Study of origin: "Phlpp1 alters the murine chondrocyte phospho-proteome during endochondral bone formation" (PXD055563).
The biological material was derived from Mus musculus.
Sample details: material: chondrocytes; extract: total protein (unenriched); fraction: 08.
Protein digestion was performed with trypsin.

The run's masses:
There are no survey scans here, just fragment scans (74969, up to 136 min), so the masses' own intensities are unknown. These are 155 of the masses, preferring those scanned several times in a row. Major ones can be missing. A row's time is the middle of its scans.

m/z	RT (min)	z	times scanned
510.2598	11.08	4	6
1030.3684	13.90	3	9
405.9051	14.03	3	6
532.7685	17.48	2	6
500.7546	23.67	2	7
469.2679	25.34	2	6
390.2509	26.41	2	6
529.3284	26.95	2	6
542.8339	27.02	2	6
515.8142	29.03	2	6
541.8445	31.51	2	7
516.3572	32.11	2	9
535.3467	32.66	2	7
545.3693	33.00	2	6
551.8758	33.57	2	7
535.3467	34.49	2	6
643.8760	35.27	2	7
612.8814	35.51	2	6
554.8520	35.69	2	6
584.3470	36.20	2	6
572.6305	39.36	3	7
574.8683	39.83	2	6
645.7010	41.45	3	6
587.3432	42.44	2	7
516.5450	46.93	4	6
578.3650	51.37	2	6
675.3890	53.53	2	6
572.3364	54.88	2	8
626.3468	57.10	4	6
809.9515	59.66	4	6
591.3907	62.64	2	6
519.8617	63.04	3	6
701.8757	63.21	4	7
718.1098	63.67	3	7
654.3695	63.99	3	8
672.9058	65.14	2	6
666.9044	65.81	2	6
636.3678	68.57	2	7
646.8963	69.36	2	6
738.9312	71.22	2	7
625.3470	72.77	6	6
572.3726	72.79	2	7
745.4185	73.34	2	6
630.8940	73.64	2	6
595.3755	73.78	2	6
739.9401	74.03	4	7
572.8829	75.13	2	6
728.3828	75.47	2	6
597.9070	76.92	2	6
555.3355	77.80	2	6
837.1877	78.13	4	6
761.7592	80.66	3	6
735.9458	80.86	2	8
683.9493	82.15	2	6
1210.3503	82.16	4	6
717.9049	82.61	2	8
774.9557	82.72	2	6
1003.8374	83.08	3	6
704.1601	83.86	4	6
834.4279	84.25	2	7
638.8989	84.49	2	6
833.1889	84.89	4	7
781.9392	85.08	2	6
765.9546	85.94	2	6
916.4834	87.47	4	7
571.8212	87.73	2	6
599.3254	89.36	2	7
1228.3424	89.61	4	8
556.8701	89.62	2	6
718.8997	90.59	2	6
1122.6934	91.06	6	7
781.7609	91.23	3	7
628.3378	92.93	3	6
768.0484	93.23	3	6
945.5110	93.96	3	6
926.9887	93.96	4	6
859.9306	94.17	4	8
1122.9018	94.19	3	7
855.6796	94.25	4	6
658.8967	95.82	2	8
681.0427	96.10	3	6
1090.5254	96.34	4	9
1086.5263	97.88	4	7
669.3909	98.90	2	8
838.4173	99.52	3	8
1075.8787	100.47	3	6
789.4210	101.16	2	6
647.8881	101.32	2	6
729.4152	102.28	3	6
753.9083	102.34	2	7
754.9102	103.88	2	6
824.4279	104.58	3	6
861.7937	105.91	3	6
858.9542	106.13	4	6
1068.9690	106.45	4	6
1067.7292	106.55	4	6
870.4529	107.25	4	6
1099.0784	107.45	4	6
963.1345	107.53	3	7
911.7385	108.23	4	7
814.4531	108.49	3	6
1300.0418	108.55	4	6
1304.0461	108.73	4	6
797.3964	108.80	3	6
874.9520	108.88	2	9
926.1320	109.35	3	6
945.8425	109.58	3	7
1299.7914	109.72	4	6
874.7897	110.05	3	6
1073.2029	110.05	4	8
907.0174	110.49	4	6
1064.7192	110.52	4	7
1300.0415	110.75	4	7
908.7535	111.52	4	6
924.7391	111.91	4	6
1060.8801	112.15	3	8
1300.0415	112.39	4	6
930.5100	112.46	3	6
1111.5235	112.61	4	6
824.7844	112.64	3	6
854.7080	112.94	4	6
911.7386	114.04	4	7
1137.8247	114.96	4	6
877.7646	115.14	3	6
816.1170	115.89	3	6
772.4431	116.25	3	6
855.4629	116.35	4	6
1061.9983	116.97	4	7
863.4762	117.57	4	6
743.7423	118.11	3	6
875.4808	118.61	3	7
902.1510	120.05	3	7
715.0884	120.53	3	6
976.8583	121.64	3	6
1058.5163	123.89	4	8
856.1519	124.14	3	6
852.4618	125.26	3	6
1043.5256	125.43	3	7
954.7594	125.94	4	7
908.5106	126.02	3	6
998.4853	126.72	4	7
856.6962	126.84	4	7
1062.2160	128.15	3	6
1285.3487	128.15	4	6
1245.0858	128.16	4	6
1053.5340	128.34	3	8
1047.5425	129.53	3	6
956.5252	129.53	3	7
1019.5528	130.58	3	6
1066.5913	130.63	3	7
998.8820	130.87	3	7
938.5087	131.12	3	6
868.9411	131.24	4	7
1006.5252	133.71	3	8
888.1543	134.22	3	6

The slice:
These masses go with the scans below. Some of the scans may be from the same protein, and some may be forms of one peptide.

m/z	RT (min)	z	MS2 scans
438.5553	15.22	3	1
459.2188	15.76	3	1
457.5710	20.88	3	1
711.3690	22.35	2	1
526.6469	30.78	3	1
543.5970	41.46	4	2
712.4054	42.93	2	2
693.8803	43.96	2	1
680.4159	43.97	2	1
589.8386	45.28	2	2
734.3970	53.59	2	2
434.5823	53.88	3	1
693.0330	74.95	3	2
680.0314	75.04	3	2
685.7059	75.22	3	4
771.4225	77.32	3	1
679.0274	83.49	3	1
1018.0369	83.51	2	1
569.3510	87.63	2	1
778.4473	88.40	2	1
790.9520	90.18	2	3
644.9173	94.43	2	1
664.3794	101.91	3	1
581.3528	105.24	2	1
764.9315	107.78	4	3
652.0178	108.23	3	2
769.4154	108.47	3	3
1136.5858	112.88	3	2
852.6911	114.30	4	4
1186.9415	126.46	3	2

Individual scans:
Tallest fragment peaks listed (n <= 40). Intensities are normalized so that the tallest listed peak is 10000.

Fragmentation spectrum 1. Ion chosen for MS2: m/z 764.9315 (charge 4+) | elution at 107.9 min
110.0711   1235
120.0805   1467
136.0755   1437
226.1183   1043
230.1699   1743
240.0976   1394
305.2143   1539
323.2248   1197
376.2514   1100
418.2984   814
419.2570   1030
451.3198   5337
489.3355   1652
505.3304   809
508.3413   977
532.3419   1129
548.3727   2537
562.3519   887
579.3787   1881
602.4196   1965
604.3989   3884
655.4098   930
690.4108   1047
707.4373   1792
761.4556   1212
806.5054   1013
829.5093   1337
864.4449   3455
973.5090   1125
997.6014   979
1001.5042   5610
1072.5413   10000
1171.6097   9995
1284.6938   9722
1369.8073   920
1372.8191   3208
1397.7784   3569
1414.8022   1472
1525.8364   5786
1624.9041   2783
Peak annotations:
- 451.3198: y1
- 579.3787: y2
- 707.4373: y3
- 806.5054: y4
- 376.2514: b1
- 864.4449: b5
- 1001.5042: b6
- 1072.5413: b7
- 1171.6097: b8
- 1284.6938: b9
- 1397.7784: b10
- 1525.8364: b11
- 1624.9041: b12
- 562.3519: y2-NH3
- 690.4108: y3-NH3
- 1414.8022: y9-H2O
- 973.5090: a6
- 110.0711: immonium H
- 305.2143: whole tag
Peptide matches:
1. [+304.2071]-AEMLDHAVLLQVIQEQQVQQK[+304.2071]: near certain, 99%
Protein: Solute carrier family 38 member 10 (Slc38a10, Q5I012)

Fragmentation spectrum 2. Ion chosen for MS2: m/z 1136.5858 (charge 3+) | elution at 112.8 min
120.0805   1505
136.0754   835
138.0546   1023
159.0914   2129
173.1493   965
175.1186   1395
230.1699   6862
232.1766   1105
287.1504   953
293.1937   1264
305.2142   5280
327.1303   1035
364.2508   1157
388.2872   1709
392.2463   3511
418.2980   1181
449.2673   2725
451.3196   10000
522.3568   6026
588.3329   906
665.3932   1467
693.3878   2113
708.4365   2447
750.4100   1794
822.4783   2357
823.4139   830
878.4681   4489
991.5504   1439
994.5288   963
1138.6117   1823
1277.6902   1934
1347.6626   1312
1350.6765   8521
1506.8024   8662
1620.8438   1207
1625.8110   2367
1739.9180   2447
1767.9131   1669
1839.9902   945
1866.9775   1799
Peak annotations:
- 451.3196: y1
- 522.3568: y2
- 708.4365: y3
- 822.4783: y4
- 994.5288: y6
- 392.2463: b1
- 449.2673: b2
- 693.3878: b4
- 750.4100: b5
- 878.4681: b6
- 991.5504: b7
- 1138.6117: b8
- 1506.8024: b11
- 1620.8438: b12
- 1767.9131: b13
- 1866.9775: b14
- 1277.6902: b9-NH3
- 364.2508: a1
- 665.3932: a4
- 1739.9180: a13
- 327.1303: int(PDN)
- 120.0805: immonium F
- 159.0914: immonium W
- 305.2142: whole tag
Peptide matches:
1. [+304.2071]-SGPFGQIFRPDNFVFGQSGAGN[+0.9840]NWAK[+304.2071]: very likely, 95%
2. [+304.2071]-SGPFGQIFRPDNFVFGQSGAGNN[+0.9840]WAK[+304.2071]: long shot, 5%
Too few site-determining ions to place the modification firmly.
Protein: Tubulin beta-4B chain (Tubb4b, P68372) (or a close relative)

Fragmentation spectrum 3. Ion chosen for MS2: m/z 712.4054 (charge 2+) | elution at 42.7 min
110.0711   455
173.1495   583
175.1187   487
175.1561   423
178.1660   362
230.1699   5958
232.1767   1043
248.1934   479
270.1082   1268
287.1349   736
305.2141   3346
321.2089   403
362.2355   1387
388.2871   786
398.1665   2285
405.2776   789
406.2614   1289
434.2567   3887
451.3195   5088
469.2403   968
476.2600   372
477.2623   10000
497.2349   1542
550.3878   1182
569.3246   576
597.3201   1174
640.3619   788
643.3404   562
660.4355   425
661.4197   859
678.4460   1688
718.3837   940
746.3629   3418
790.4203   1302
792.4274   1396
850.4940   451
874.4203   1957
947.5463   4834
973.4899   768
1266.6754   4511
Peak annotations:
- 451.3195: y1
- 550.3878: y2
- 678.4460: y3
- 850.4940: y5
- 947.5463: y6
- 362.2355: b1
- 477.2623: b2
- 746.3629: b5
- 874.4203: b6
- 973.4899: b7
- 660.4355: y3-H2O
- 661.4197: y3-NH3
- 270.1082: int(DPG)
- 398.1665: int(PGDQ)
- 497.2349: int(PGDQV)
- 305.2141: whole tag
Peptide matches:
1. [+304.2071]-GDPGDQVK[+304.2071]: near certain, 99%
Protein: Constitutive coactivator of PPAR-gamma-like protein 1 (FAM120A, Q6A0A9)

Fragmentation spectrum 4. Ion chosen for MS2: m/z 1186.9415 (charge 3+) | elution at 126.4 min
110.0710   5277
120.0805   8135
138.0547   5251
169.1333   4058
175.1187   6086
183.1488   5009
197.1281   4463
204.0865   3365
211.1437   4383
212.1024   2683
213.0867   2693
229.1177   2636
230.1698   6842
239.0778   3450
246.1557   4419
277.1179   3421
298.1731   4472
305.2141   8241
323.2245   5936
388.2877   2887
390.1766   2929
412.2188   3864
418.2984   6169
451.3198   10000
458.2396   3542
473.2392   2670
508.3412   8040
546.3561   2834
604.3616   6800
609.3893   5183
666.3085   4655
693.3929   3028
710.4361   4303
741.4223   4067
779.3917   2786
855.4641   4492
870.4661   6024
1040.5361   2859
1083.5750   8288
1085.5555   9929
Peak annotations:
- 451.3198: y1
- 508.3412: y2
- 609.3893: y3
- 710.4361: y4
- 870.4661: y5
- 1085.5555: y7
- 390.1766: b4
- 298.1731: int(PLS)
- 412.2188: int(PLSN)
- 473.2392: int(PVFE)
- 120.0805: immonium F
- 305.2141: whole tag
Peptide matches:
1. FGGQLLSFDIGDQPVFEIPLSNVSQC[+57.0215]TTGK[+304.2071]: toss-up, 60%
Protein: FACT complex subunit SSRP1 (Ssrp1, Q08943), if the peptide is right

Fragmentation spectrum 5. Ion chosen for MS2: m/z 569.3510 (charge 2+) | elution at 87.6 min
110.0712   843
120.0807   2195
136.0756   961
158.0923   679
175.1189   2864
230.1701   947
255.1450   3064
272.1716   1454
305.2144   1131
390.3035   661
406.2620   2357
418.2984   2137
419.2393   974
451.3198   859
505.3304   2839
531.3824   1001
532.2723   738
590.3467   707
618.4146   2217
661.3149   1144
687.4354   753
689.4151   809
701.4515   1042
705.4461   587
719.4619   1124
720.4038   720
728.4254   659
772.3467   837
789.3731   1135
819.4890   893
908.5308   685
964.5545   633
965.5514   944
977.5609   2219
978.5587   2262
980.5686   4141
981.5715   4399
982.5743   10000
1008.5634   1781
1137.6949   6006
Peak annotations:
- 175.1189: y1
- 272.1716: y2
- 419.2393: y3
- 720.4038: y6
- 418.2984: b1
- 531.3824: b2
- 618.4146: b3
- 719.4619: b4
- 158.0923: y1-NH3
- 255.1450: y2-NH3
- 701.4515: b4-H2O
- 390.3035: a1
- 1137.6949: p
- 120.0807: immonium F
- 305.2144: whole tag
Peptide matches:
1. [+304.2071]-LLSTFPR: near certain, 99%
Protein: FAS-associated factor 1 (Faf1, P54731)

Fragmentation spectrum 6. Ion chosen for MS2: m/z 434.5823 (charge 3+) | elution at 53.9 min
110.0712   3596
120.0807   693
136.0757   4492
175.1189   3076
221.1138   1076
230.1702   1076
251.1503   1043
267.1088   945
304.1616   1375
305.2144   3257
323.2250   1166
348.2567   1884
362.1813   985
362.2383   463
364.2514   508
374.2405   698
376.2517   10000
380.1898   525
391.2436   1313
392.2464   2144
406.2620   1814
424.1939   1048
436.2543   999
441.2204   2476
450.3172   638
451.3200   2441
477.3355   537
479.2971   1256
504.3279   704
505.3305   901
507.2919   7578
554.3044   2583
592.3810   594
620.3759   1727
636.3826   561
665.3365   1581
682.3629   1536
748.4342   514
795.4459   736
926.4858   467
Peak annotations:
- 175.1189: y1
- 304.1616: y2
- 441.2204: y3
- 221.1138: y3(2+)
- 554.3044: y4
- 682.3629: y5
- 795.4459: y6
- 926.4858: y7
- 376.2517: b1
- 507.2919: b2
- 620.3759: b3
- 748.4342: b4
- 424.1939: y3-NH3
- 665.3365: y5-NH3
- 348.2567: a1
- 479.2971: a2
- 592.3810: a3
- 251.1503: int(LH)
- 267.1088: int(HE)
- 362.1813: int(LHE-H2O)
- 380.1898: int(LHE)
- 110.0712: immonium H
- 305.2144: whole tag
Peptide matches:
1. [+304.2071]-AMLQLHER: near certain, 99%
Protein: Integrator complex subunit 4 (Ints4, Q8CIM8)

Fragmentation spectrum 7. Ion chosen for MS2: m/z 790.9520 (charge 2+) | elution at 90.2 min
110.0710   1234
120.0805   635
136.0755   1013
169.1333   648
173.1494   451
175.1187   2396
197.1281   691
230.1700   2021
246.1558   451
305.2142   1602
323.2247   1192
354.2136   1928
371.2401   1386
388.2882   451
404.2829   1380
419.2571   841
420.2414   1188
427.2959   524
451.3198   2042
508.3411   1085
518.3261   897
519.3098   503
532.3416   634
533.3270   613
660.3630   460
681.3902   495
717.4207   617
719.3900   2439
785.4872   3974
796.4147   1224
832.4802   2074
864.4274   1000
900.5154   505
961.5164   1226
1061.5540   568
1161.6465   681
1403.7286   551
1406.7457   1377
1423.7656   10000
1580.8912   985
Peak annotations:
- 175.1187: y1
- 371.2401: y3
- 785.4872: y7
- 900.5154: y8
- 419.2571: b1
- 518.3261: b2
- 681.3902: b3
- 796.4147: b4
- 354.2136: y3-NH3
- 1580.8912: p
- 136.0755: immonium Y
- 305.2142: whole tag
Peptide matches:
1. [+304.2071]-NVYDLTSIPVR: near certain, 99%
Protein: FAS-associated factor 1 (Faf1, P54731)

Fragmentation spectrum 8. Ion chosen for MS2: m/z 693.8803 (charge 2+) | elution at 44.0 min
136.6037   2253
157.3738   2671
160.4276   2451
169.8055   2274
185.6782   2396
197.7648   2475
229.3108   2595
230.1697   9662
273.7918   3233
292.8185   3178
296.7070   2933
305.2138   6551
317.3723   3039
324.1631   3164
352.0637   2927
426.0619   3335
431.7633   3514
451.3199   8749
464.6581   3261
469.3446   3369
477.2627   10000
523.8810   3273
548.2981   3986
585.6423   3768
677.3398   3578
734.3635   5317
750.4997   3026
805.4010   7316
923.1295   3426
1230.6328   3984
Peak annotations:
- 451.3199: y1
- 477.2627: b2
- 548.2981: b3
- 677.3398: b4
- 734.3635: b5
- 805.4010: b6
- 305.2138: whole tag
Peptide matches:
1. [+304.2071]-GDAEGAMK[+304.2071]: near certain, 99%
Protein: Solute carrier family 38 member 10 (Slc38a10, Q5I012)

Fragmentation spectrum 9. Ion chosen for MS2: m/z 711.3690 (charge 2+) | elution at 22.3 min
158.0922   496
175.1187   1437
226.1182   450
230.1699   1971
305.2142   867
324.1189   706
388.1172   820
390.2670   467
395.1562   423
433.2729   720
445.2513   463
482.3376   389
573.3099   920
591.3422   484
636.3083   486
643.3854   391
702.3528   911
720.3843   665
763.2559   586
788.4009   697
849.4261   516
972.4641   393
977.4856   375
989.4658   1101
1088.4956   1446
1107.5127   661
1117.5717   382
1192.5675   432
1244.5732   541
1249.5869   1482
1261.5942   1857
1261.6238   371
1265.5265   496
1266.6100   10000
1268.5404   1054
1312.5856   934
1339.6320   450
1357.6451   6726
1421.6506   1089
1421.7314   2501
Peak annotations:
- 175.1187: y1
- 445.2513: y4
- 573.3099: y5
- 702.3528: y6
- 720.3843: b4
- 849.4261: b5
- 977.4856: b6
- 158.0922: y1-NH3
- 1421.7314: p
- 305.2142: whole tag
Peptide matches:
1. [+304.2071]-AEQSQ[+0.9840]QQAAR: likely, 70%
2. [+304.2071]-AEQ[+0.9840]SQQQAAR: long shot, 5%
Too few site-determining ions to place the modification firmly.
Protein: CAP-Gly domain-containing linker protein 1 (Clip1, Q922J3), if the peptide is right

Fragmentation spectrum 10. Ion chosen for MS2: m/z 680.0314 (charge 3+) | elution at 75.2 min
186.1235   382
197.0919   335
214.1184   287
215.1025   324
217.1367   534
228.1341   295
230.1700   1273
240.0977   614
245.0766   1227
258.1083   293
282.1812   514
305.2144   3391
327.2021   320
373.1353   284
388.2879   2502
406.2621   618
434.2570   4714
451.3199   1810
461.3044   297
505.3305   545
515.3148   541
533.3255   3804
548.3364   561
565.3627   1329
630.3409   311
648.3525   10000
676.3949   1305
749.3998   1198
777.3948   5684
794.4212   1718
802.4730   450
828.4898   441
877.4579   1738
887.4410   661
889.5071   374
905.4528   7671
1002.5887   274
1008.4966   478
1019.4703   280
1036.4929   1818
Peak annotations:
- 451.3199: y1
- 565.3627: y2
- 676.3949: y3
- 889.5071: y5
- 1002.5887: y6
- 434.2570: b1
- 533.3255: b2
- 648.3525: b3
- 777.3948: b4
- 905.4528: b5
- 1036.4929: b6
- 548.3364: y2-NH3
- 515.3148: b2-H2O
- 630.3409: b3-H2O
- 887.4410: b5-H2O
- 1019.4703: b6-NH3
- 406.2621: a1
- 505.3305: a2
- 749.3998: a4
- 877.4579: a5
- 1008.4966: a6
- 186.1235: int(NV-CO)
- 214.1184: int(NV)
- 215.1025: int(VD)
- 228.1341: int(LN)
- 240.0977: int(EQ-H2O)
- 245.0766: int(DE)
- 258.1083: int(EQ)
- 327.2021: int(LNV)
- 373.1353: int(DEQ)
- 305.2144: whole tag
Peptide matches:
1. [+304.2071]-EVDEQMLNVQ[-17.0265]NK[+304.2071]: toss-up, 55%
2. [+304.2071]-EVDEQMLN[-17.0265]VQNK[+304.2071]: long shot, 20%
Too few site-determining ions to place the modification firmly.
Protein: Tubulin beta-4B chain (Tubb4b, P68372) (or a close relative), if the peptide is right

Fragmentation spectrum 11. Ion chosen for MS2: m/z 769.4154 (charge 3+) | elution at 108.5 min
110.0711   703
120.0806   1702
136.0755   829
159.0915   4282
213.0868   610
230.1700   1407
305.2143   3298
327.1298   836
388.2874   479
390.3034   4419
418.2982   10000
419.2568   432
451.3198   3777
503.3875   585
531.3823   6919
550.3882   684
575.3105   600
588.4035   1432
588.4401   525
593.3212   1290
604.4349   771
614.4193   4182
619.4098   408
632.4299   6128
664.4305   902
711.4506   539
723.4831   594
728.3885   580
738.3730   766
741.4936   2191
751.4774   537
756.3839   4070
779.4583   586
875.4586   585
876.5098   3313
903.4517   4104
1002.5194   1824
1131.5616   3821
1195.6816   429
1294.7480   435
Peak annotations:
- 451.3198: y1
- 550.3882: y2
- 664.4305: y3
- 779.4583: y4
- 876.5098: y5
- 419.2568: b1
- 593.3212: b3
- 756.3839: b4
- 903.4517: b5
- 1002.5194: b6
- 1131.5616: b7
- 575.3105: b3-H2O
- 738.3730: b4-H2O
- 728.3885: a4
- 875.4586: a5
- 213.0868: int(PN[+0.9840])
- 327.1298: int(PN[+0.9840]N)
- 120.0806: immonium F
- 136.0755: immonium Y
- 159.0915: immonium W
- 305.2143: whole tag
Peptide matches:
1. [+304.2071]-NSSYFVEWIPN[+0.9840]NVK[+304.2071]: very likely, 95%
Protein: Tubulin beta-4B chain (Tubb4b, P68372) (or a close relative)

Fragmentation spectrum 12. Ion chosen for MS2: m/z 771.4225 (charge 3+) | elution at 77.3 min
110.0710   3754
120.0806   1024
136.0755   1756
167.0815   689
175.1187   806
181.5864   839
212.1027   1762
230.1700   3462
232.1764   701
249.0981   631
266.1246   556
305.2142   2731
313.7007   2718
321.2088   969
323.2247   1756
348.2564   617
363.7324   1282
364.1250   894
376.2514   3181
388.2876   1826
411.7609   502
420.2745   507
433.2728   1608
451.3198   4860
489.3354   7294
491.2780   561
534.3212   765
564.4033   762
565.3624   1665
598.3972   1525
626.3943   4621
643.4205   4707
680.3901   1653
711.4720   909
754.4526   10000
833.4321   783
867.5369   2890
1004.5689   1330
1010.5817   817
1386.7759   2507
Peak annotations:
- 451.3198: y1
- 565.3624: y2
- 680.3901: y3
- 1004.5689: y6
- 376.2514: b1
- 489.3354: b2
- 626.3943: b3
- 313.7007: b3(2+)
- 754.4526: b4
- 867.5369: b5
- 348.2564: a1
- 598.3972: a3
- 212.1027: int(PN)
- 266.1246: int(HQ)
- 110.0710: immonium H
- 136.0755: immonium Y
- 305.2142: whole tag
Peptide matches:
1. [+304.2071]-ALHQLYYDPNIDNK[+304.2071]: near certain, 99%
Protein: Importin-13 (Ipo13, Q8K0C1)

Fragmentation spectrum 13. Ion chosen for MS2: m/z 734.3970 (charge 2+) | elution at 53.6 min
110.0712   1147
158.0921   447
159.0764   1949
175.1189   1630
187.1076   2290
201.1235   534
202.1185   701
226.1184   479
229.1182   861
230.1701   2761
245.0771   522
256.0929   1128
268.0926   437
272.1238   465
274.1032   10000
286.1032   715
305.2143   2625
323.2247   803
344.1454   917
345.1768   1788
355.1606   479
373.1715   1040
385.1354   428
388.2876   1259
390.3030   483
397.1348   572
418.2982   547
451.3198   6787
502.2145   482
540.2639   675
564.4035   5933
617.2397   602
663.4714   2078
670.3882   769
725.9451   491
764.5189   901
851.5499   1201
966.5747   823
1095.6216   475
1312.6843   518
Peak annotations:
- 451.3198: y1
- 564.4035: y2
- 663.4714: y3
- 764.5189: y4
- 851.5499: y5
- 966.5747: y6
- 1095.6216: y7
- 159.0764: b2
- 274.1032: b3
- 373.1715: b4
- 502.2145: b5
- 617.2397: b6
- 256.0929: b3-H2O
- 355.1606: b4-H2O
- 345.1768: a4
- 201.1235: int(TV)
- 229.1182: int(VE)
- 245.0771: int(ED)
- 272.1238: int(GDV)
- 344.1454: int(DVE)
- 305.2143: whole tag
Peptide matches:
1. TGDVEDSTVLK[+304.2071]: near certain, 99%
Protein: FAS-associated factor 1 (Faf1, P54731)

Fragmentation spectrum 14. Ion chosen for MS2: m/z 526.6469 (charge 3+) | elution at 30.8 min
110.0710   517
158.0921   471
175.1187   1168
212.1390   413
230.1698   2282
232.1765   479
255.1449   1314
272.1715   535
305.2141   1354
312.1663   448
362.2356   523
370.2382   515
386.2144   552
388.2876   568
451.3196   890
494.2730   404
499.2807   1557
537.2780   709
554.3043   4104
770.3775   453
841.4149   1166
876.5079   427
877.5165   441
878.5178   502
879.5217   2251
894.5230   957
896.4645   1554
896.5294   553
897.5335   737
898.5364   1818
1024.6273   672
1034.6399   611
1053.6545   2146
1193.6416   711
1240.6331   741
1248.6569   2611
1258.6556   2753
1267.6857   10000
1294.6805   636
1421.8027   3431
Peak annotations:
- 175.1187: y1
- 272.1715: y2
- 386.2144: y4
- 554.3043: y6
- 770.3775: y8
- 841.4149: y9
- 1024.6273: b4
- 158.0921: y1-NH3
- 255.1449: y2-NH3
- 312.1663: y3-NH3
- 537.2780: y6-NH3
- 305.2141: whole tag
Peptide matches:
1. [+304.2071]-K[+304.2071]ASEPAGGPR: near certain, 99%
Protein: Ataxin-2-like protein (Atxn2l, Q7TQH0)

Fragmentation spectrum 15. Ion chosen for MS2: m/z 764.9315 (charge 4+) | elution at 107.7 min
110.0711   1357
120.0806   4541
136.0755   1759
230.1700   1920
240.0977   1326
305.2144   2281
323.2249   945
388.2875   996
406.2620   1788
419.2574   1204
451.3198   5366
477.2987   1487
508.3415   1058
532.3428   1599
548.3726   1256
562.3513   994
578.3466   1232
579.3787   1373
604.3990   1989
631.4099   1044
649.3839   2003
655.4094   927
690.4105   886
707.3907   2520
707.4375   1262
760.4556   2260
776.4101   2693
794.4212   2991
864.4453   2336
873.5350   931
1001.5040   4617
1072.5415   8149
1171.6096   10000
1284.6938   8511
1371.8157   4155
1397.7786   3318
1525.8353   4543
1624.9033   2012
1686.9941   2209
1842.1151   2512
Same precursor as scan 1 and at about the same time. Shared peaks include that scan's b8, b9, b10, b11, b12, y1, y2 and y3.
Peak annotations:
- 451.3198: y1
- 579.3787: y2
- 707.4375: y3
- 864.4453: b5
- 1001.5040: b6
- 1072.5415: b7
- 1171.6096: b8
- 1284.6938: b9
- 1397.7786: b10
- 1525.8353: b11
- 1624.9033: b12
- 562.3513: y2-NH3
- 690.4105: y3-NH3
- 477.2987: a2
- 110.0711: immonium H
- 305.2144: whole tag
Peptide matches:
1. [+304.2071]-AEMLDHAVLLQVIQEQQVQQK[+304.2071]: near certain, 99%
Protein: Solute carrier family 38 member 10 (Slc38a10, Q5I012)
Probably co-isolated: [+304.2071]-NLVELFGK[+304.2071] [z=2] - y2 508.3415, b2 532.3428, b3 631.4099, y3 655.4094, b4 760.4556, b5 873.5350

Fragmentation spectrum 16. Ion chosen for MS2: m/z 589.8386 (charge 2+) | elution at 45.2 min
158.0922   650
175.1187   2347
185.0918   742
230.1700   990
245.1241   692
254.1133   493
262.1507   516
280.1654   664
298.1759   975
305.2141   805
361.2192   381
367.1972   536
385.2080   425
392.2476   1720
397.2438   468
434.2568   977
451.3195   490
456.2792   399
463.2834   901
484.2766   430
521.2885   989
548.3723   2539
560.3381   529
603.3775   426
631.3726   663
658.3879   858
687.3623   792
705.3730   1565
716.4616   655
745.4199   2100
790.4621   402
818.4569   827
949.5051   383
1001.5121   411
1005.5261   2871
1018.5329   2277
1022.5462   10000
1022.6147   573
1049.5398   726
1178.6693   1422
Peak annotations:
- 175.1187: y1
- 262.1507: y2
- 361.2192: y3
- 658.3879: y6
- 745.4199: y7
- 434.2568: b1
- 521.2885: b2
- 705.3730: b4
- 818.4569: b5
- 158.0922: y1-NH3
- 245.1241: y2-NH3
- 687.3623: b4-H2O
- 790.4621: a5
- 1178.6693: p
- 280.1654: int(PSL-H2O)
- 298.1759: int(PSL)
- 385.2080: int(SPSL)
- 397.2438: int(PSLV)
- 484.2766: int(PSLVS)
- 305.2141: whole tag
Peptide matches:
1. [+304.2071]-ESPSLVSR: near certain, 99%
Protein: Ataxin-2-like protein (Atxn2l, Q7TQH0)

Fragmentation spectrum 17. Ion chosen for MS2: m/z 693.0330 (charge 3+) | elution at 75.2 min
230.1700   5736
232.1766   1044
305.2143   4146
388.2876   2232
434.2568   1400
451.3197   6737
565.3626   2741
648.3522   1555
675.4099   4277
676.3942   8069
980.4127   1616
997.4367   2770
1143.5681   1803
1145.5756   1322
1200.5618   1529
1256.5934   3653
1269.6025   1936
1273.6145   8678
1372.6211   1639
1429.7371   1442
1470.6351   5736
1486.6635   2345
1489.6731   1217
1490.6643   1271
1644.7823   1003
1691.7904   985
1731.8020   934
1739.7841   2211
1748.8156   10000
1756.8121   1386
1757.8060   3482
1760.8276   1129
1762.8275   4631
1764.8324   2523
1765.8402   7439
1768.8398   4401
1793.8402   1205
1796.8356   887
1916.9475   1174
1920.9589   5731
Peak annotations:
- 451.3197: y1
- 565.3626: y2
- 1429.7371: y9
- 434.2568: b1
- 648.3522: b3
- 675.4099: y3-H2O
- 676.3942: y3-NH3
- 305.2143: whole tag
Peptide matches:
1. [+304.2071]-EVDEQMLNVQNK[+304.2071], carrying a sodium ion in place of a proton (+21.982 Da) at an undetermined site: toss-up, 40%
Protein: Tubulin beta-4B chain (Tubb4b, P68372) (or a close relative), if the peptide is right

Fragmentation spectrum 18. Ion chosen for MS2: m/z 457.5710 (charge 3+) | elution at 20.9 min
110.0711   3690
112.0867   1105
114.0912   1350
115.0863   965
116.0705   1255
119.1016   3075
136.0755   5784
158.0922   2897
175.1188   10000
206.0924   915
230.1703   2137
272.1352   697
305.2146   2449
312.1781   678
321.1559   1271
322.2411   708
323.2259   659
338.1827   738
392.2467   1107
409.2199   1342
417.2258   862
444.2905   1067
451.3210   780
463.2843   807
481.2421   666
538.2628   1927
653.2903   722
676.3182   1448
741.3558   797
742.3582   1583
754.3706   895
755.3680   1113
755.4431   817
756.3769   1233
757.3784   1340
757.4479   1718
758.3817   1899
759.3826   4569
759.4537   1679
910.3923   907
Peak annotations:
- 175.1188: y1
- 338.1827: y2
- 409.2199: y3
- 538.2628: y4
- 653.2903: y5
- 910.3923: y7
- 417.2258: b4(2+)
- 158.0922: y1-NH3
- 321.1559: y2-NH3
- 112.0867: immonium R-NH3
- 136.0755: immonium Y
- 305.2146: whole tag
Peptide matches:
1. [+304.2071]-REQDEAYR: near certain, 99%
Protein: FAS-associated factor 1 (Faf1, P54731)

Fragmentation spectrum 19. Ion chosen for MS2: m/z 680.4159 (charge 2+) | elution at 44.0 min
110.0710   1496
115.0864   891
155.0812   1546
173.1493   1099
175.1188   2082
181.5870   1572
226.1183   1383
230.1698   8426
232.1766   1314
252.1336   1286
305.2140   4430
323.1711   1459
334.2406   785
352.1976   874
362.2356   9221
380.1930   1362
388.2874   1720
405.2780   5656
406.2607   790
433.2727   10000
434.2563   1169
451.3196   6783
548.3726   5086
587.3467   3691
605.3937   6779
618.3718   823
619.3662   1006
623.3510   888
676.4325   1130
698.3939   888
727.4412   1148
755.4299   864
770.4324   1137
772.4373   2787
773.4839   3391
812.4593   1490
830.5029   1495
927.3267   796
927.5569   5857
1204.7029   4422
Peak annotations:
- 451.3196: y1
- 548.3726: y2
- 605.3937: y3
- 676.4325: y4
- 773.4839: y5
- 830.5029: y6
- 927.5569: y7
- 362.2356: b1
- 433.2727: b2
- 587.3467: b4
- 755.4299: b6
- 812.4593: b7
- 334.2406: a1
- 405.2780: a2
- 727.4412: a6
- 155.0812: int(PG)
- 226.1183: int(APG)
- 252.1336: int(PGP)
- 323.1711: int(APGP)
- 380.1930: int(PGPAG)
- 305.2140: whole tag
Peptide matches:
1. [+304.2071]-GAPGPAGPK[+304.2071]: near certain, 99%
Protein: Collagen alpha-1(I) chain (Col1a1, P11087)

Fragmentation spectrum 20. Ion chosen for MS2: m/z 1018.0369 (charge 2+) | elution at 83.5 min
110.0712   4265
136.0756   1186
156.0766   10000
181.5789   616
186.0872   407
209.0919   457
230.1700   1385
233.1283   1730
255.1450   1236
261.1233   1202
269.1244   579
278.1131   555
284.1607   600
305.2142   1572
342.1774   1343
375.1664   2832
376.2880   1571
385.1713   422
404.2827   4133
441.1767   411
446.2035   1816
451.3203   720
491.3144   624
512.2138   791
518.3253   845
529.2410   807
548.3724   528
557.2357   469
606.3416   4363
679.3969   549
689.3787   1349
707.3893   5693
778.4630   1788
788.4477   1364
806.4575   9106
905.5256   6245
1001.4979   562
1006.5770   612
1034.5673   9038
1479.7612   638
Peak annotations:
- 156.0766: y1
- 255.1450: y2
- 342.1774: y3
- 1001.4979: y9
- 404.2827: b1
- 491.3144: b2
- 606.3416: b3
- 707.3893: b4
- 806.4575: b5
- 905.5256: b6
- 1034.5673: b7
- 1479.7612: b11
- 689.3787: b4-H2O
- 788.4477: b5-H2O
- 376.2880: a1
- 679.3969: a4
- 778.4630: a5
- 1006.5770: a7
- 186.0872: int(NA)
- 233.1283: int(PY-CO)
- 261.1233: int(PY)
- 278.1131: int(YN)
- 375.1664: int(PYN)
- 446.2035: int(PYNA)
- 110.0712: immonium H
- 136.0756: immonium Y
- 305.2142: whole tag
Peptide matches:
1. [+304.2071]-VSDTVVEPYNATLSVH: near certain, 99%
Protein: Tubulin beta-4B chain (Tubb4b, P68372) (or a close relative)

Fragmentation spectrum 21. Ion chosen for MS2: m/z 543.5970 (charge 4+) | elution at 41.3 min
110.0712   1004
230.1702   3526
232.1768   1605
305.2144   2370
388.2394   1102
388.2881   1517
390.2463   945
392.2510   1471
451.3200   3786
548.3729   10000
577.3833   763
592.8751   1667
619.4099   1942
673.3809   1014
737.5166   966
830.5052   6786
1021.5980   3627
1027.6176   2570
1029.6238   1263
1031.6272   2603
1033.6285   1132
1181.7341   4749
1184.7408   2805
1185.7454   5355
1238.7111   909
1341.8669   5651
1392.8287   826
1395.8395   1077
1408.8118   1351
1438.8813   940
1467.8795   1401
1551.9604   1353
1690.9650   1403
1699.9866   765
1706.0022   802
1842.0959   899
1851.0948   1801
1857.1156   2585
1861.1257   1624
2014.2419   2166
Peak annotations:
- 451.3200: y1
- 548.3729: y2
- 619.4099: y3
- 830.5052: y5
- 737.5166: b1
- 1341.8669: b4
- 305.2144: whole tag
Peptide matches:
1. [+304.2071]-K[+304.2071]GK[+304.2071]DPNAPK[+304.2071]: near certain, 99%
Protein: FACT complex subunit SSRP1 (Ssrp1, Q08943)

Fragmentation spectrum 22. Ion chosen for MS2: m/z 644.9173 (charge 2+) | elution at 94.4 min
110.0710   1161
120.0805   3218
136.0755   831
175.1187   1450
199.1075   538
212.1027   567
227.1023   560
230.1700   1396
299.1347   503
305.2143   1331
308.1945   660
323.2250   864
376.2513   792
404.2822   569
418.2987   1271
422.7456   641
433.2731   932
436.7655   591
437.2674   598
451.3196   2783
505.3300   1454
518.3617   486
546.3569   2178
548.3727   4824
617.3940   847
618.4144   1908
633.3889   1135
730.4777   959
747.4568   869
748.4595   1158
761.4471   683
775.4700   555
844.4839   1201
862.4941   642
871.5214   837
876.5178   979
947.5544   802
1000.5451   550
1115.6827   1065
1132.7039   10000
Peak annotations:
- 175.1187: y1
- 376.2513: b1
- 617.3940: b3
- 730.4777: b4
- 305.2143: whole tag
Peptide matches:
1. [+304.2071]-ALQLIVTAR: very likely, 90%
Protein: Integrator complex subunit 4 (Ints4, Q8CIM8)

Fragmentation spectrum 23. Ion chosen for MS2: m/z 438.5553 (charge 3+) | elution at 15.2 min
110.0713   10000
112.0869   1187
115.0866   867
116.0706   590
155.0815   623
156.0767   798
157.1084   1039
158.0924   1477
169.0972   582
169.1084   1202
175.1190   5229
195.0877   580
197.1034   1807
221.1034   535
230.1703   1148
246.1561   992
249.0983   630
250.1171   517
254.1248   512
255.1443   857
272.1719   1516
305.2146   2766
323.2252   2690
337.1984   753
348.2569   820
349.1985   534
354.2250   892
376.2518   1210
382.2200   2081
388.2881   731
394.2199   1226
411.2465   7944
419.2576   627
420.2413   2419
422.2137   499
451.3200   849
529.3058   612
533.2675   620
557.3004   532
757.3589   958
Peak annotations:
- 175.1190: y1
- 246.1561: y2
- 757.3589: y9
- 420.2413: b1
- 557.3004: b2
- 157.1084: y1-H2O
- 158.0924: y1-NH3
- 529.3058: a2
- 110.0713: immonium H
- 112.0869: immonium R-NH3
- 305.2146: whole tag
Peptide matches:
1. [+304.2071]-DHGGGGGPEAR: very likely, 90%
Protein: Microtubule cross-linking factor 2 (Mtcl2, E1U8D0)

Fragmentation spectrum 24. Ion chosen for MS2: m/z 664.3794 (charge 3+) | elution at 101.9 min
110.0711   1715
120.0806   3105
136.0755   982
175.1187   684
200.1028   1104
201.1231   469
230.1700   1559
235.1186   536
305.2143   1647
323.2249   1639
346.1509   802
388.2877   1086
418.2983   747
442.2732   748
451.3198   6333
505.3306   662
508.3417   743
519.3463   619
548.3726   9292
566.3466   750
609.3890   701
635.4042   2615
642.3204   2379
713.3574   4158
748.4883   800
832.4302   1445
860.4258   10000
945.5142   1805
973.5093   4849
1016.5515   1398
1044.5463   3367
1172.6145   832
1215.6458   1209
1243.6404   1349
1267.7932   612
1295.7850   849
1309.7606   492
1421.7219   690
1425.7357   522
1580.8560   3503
Peak annotations:
- 451.3198: y1
- 548.3726: y2
- 635.4042: y3
- 748.4883: y4
- 642.3204: b5
- 713.3574: b6
- 860.4258: b7
- 973.5093: b8
- 1044.5463: b9
- 1172.6145: b10
- 1243.6404: b11
- 1425.7357: b13-H2O
- 832.4302: a7
- 945.5142: a8
- 1016.5515: a9
- 1215.6458: a11
- 200.1028: int(AQ)
- 201.1231: int(LS)
- 120.0806: immonium F
- 305.2143: whole tag
Peptide matches:
1. RQELDAFLAQALSPK[+304.2071]: near certain, 99%
Protein: Constitutive coactivator of PPAR-gamma-like protein 1 (FAM120A, Q6A0A9)

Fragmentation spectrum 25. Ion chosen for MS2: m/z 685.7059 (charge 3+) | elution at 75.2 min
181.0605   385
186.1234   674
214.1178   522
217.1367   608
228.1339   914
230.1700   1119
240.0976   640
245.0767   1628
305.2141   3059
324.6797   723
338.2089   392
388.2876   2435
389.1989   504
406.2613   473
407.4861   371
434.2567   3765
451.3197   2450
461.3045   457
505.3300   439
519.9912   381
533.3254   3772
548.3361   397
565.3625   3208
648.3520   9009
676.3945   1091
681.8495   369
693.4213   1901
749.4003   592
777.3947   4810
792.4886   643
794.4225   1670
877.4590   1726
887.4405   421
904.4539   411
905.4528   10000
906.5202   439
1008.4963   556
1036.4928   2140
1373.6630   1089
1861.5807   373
Peak annotations:
- 451.3197: y1
- 565.3625: y2
- 693.4213: y3
- 792.4886: y4
- 434.2567: b1
- 533.3254: b2
- 648.3520: b3
- 777.3947: b4
- 905.4528: b5
- 1036.4928: b6
- 548.3361: y2-NH3
- 676.3945: y3-NH3
- 887.4405: b5-H2O
- 406.2613: a1
- 505.3300: a2
- 749.4003: a4
- 877.4590: a5
- 1008.4963: a6
- 186.1234: int(NV-CO)
- 214.1178: int(NV)
- 228.1339: int(LN)
- 245.0767: int(DE)
- 305.2141: whole tag
Peptide matches:
1. [+304.2071]-EVDEQMLNVQNK[+304.2071]: near certain, 99%
Protein: Tubulin beta-4B chain (Tubb4b, P68372) (or a close relative)

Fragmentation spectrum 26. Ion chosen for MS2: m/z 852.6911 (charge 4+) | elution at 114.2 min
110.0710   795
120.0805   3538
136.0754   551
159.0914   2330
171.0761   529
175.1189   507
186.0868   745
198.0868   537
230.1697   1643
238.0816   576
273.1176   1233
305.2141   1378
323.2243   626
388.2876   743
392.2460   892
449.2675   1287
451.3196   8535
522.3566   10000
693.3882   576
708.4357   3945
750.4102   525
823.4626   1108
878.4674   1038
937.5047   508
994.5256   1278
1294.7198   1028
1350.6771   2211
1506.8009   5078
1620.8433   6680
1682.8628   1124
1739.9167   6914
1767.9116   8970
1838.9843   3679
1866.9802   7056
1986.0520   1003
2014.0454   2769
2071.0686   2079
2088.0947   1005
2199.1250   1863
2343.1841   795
The same neutral mass as scan 2, in a different charge state. A modification may sit on another residue here, which would move the fragments between the two sites. The peaks in common include that scan's b11, b12, b13, b14, y1, y2, y3 and y6.
Peak annotations:
- 451.3196: y1
- 522.3566: y2
- 708.4357: y3
- 823.4626: y4
- 937.5047: y5
- 994.5256: y6
- 392.2460: b1
- 449.2675: b2
- 693.3882: b4
- 750.4102: b5
- 878.4674: b6
- 1294.7198: b9
- 1506.8009: b11
- 1620.8433: b12
- 1767.9116: b13
- 1866.9802: b14
- 2014.0454: b15
- 2071.0686: b16
- 2199.1250: b17
- 2343.1841: b19
- 1739.9167: a13
- 1838.9843: a14
- 1986.0520: a15
- 186.0868: int(GQ)
- 273.1176: int(GQS)
- 120.0805: immonium F
- 159.0914: immonium W
- 305.2141: whole tag
Peptide matches:
1. [+304.2071]-SGPFGQIFRPDNFVFGQSGAGNN[+0.9840]WAK[+304.2071]: very likely, 95%
Protein: Tubulin beta-4B chain (Tubb4b, P68372) (or a close relative)

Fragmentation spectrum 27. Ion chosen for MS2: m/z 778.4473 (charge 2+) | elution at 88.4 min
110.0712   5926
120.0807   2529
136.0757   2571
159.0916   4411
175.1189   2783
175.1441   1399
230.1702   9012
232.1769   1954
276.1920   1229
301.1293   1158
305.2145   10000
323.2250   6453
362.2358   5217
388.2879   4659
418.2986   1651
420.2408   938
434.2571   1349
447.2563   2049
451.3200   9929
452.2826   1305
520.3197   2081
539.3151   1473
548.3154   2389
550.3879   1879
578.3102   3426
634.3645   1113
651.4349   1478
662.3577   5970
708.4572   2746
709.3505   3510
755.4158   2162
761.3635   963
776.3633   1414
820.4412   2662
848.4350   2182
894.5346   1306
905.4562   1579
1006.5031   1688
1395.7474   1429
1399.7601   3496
Peak annotations:
- 451.3200: y1
- 550.3879: y2
- 651.4349: y3
- 708.4572: y4
- 894.5346: y5
- 362.2358: b1
- 548.3154: b2
- 662.3577: b3
- 848.4350: b4
- 905.4562: b5
- 1006.5031: b6
- 520.3197: a2
- 634.3645: a3
- 820.4412: a4
- 159.0916: immonium W
- 305.2145: whole tag
Peptide matches:
1. [+304.2071]-GWNWGTVK[+304.2071]: near certain, 99%
Protein: FACT complex subunit SSRP1 (Ssrp1, Q08943)

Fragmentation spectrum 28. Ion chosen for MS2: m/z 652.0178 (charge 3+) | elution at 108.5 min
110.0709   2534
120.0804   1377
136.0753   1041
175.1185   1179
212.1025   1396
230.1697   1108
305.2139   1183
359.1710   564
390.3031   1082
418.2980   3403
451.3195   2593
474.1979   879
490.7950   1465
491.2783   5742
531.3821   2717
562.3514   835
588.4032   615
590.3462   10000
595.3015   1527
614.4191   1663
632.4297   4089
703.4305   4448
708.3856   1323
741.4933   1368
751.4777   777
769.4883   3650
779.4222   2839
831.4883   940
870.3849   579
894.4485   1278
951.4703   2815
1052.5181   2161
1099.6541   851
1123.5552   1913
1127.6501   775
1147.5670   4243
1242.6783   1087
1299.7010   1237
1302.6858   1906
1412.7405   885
Peak annotations:
- 175.1185: y1
- 595.3015: y4
- 708.3856: y5
- 779.4222: y6
- 894.4485: y7
- 951.4703: y8
- 1052.5181: y9
- 1123.5552: y10
- 491.2783: b2
- 590.3462: b3
- 703.4305: b4
- 831.4883: b5
- 562.3514: a3
- 120.0804: immonium F
- 305.2139: whole tag
Peptide matches:
1. [+304.2071]-ADVIQATGDAIC[+57.0215]IFR: near certain, 99%
Protein: FACT complex subunit SSRP1 (Ssrp1, Q08943)

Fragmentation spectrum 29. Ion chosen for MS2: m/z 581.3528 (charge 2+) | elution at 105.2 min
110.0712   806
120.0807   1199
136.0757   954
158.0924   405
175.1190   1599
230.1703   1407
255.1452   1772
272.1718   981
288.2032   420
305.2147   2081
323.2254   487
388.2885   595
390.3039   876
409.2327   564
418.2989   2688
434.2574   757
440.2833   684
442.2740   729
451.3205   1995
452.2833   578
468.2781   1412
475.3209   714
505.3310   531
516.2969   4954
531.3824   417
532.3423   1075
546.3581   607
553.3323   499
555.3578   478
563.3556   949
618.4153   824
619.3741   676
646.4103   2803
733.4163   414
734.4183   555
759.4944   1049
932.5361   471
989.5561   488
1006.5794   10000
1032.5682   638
Peak annotations:
- 175.1190: y1
- 272.1718: y2
- 516.2969: y4
- 418.2989: b1
- 531.3824: b2
- 646.4103: b3
- 759.4944: b4
- 158.0924: y1-NH3
- 255.1452: y2-NH3
- 390.3039: a1
- 618.4153: a3
- 305.2147: whole tag
Peptide matches:
1. [+304.2071]-LLDLMPR: near certain, 99%
Protein: Integrator complex subunit 4 (Ints4, Q8CIM8)

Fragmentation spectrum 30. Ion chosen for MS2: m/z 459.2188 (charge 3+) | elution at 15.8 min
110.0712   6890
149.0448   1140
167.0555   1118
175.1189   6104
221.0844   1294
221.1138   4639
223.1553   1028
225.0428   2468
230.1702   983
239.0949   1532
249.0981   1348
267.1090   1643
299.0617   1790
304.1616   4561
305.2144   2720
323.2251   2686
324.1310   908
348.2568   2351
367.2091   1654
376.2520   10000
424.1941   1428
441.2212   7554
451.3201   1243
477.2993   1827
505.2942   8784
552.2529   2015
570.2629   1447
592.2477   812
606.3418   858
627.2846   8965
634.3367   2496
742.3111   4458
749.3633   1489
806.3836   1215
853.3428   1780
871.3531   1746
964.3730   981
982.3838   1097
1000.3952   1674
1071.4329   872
Peak annotations:
- 175.1189: y1
- 304.1616: y2
- 441.2212: y3
- 221.1138: y3(2+)
- 570.2629: y4
- 627.2846: y5
- 742.3111: y6
- 871.3531: y7
- 1000.3952: y8
- 376.2520: b1
- 505.2942: b2
- 634.3367: b3
- 749.3633: b4
- 806.3836: b5
- 424.1941: y3-NH3
- 552.2529: y4-H2O
- 853.3428: y7-H2O
- 982.3838: y8-H2O
- 348.2568: a1
- 477.2993: a2
- 606.3418: a3
- 249.0981: int(EH-H2O)
- 267.1090: int(EH)
- 324.1310: int(GEH)
- 110.0712: immonium H
- 305.2144: whole tag
Peptide matches:
1. [+304.2071]-AEEDGEHER: near certain, 99%
Protein: Msx2-interacting protein (Spen, Q62504)

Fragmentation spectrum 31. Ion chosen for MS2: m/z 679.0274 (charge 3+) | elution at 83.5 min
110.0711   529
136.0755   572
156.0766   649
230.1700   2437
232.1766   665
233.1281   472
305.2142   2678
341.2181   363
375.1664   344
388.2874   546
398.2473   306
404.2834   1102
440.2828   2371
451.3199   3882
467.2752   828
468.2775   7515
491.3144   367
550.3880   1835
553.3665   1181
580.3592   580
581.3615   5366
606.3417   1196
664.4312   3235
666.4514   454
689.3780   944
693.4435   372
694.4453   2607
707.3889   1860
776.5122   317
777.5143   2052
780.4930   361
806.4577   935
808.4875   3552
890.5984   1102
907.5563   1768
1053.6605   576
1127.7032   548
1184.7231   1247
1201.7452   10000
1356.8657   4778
Same neutral mass as scan 20, at another charge and at about the same time. Recurring here: that scan's b1, b2, b3, b4, b5 and y1.
Peak annotations:
- 156.0766: y1
- 404.2834: b1
- 491.3144: b2
- 606.3417: b3
- 707.3889: b4
- 806.4577: b5
- 689.3780: b4-H2O
- 110.0711: immonium H
- 136.0755: immonium Y
- 305.2142: whole tag
Peptide matches:
1. [+304.2071]-VSDTVVEPYNATLSVH: likely, 75%
Protein: Tubulin beta-4B chain (Tubb4b, P68372) (or a close relative), if the peptide is right

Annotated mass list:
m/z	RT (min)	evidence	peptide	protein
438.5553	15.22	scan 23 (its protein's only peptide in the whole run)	[+304.2071]-DHGGGGGPEAR	Mtcl2 (rests on one peptide)
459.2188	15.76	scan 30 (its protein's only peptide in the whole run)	[+304.2071]-AEEDGEHER	Spen (rests on one peptide)
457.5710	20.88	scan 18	[+304.2071]-REQDEAYR	Faf1
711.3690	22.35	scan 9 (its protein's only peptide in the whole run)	[+304.2071]-AEQSQ[+0.9840]QQAAR (uncertain)	Clip1, if the peptide is right (rests on one peptide)
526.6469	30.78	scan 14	[+304.2071]-K[+304.2071]ASEPAGGPR	Atxn2l
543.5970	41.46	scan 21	[+304.2071]-K[+304.2071]GK[+304.2071]DPNAPK[+304.2071]	Ssrp1
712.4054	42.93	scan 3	[+304.2071]-GDPGDQVK[+304.2071]	FAM120A
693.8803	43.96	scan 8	[+304.2071]-GDAEGAMK[+304.2071]	Slc38a10
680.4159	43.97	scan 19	[+304.2071]-GAPGPAGPK[+304.2071]	Col1a1
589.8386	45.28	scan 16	[+304.2071]-ESPSLVSR	Atxn2l
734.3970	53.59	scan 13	TGDVEDSTVLK[+304.2071]	Faf1
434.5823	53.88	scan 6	[+304.2071]-AMLQLHER	Ints4
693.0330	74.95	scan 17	[+304.2071]-EVDEQMLNVQNK[+304.2071] + a sodium ion in place of a proton (+21.982 Da) (site open) (only a guess)	Tubb4b (or a close relative), if the peptide is right
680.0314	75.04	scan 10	[+304.2071]-EVDEQMLNVQ[-17.0265]NK[+304.2071] (uncertain)	Tubb4b (or a close relative), if the peptide is right
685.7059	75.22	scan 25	[+304.2071]-EVDEQMLNVQNK[+304.2071]	Tubb4b (or a close relative)
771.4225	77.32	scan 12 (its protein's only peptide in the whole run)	[+304.2071]-ALHQLYYDPNIDNK[+304.2071]	Ipo13 (rests on one peptide)
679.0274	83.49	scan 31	[+304.2071]-VSDTVVEPYNATLSVH (uncertain)	Tubb4b (or a close relative), if the peptide is right
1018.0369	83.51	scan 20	[+304.2071]-VSDTVVEPYNATLSVH	Tubb4b (or a close relative)
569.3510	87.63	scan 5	[+304.2071]-LLSTFPR	Faf1
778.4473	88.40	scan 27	[+304.2071]-GWNWGTVK[+304.2071]	Ssrp1
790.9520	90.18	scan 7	[+304.2071]-NVYDLTSIPVR	Faf1
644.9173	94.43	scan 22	[+304.2071]-ALQLIVTAR	Ints4
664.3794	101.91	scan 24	RQELDAFLAQALSPK[+304.2071]	FAM120A
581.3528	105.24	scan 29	[+304.2071]-LLDLMPR	Ints4
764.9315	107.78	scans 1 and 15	[+304.2071]-AEMLDHAVLLQVIQEQQVQQK[+304.2071]	Slc38a10
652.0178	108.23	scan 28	[+304.2071]-ADVIQATGDAIC[+57.0215]IFR	Ssrp1
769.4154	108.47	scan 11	[+304.2071]-NSSYFVEWIPN[+0.9840]NVK[+304.2071]	Tubb4b (or a close relative)
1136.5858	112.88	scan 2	[+304.2071]-SGPFGQIFRPDNFVFGQSGAGN[+0.9840]NWAK[+304.2071] (site uncertain)	Tubb4b (or a close relative)
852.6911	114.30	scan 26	[+304.2071]-SGPFGQIFRPDNFVFGQSGAGNN[+0.9840]WAK[+304.2071]	Tubb4b (or a close relative)
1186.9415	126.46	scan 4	FGGQLLSFDIGDQPVFEIPLSNVSQC[+57.0215]TTGK[+304.2071] (uncertain)	Ssrp1, if the peptide is right

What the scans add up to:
- Scans 1, 8 and 15: 2 peptides of Solute carrier family 38 member 10 (Slc38a10, Q5I012). These scans cover residues 415-422 and 690-710 of its 1090 residues.
- Scans 2, 11, 20, 25 and 26: 4 peptides of Tubulin beta-4B chain (Tubb4b, P68372). These scans cover residues 78-103, 175-190 and 325-350 of its 445 residues. Each could also come from a close relative. Scans 10, 17 and 31 may belong here too.
- Scans 3 and 24: 2 peptides of Constitutive coactivator of PPAR-gamma-like protein 1 (FAM120A, Q6A0A9). These scans cover residues 493-500 and 731-745 of its 1112 residues.
- Scans 5, 7, 13 and 18: 4 peptides of FAS-associated factor 1 (Faf1, P54731). These scans cover residues 146-156, 222-232, 508-515 and 614-620 of its 649 residues.
- Scans 6, 22 and 29: 3 peptides of Integrator complex subunit 4 (Ints4, Q8CIM8). These scans cover residues 219-226, 732-740 and 781-787 of its 964 residues.
- Scans 14 and 16: 2 peptides of Ataxin-2-like protein (Atxn2l, Q7TQH0). These scans cover residues 164-173 and 336-343 of its 1049 residues.
- Scans 21, 27 and 28: 3 peptides of FACT complex subunit SSRP1 (Ssrp1, Q08943). These scans cover residues 106-113, 189-203 and 540-548 of its 708 residues. Scan 4 may belong here too.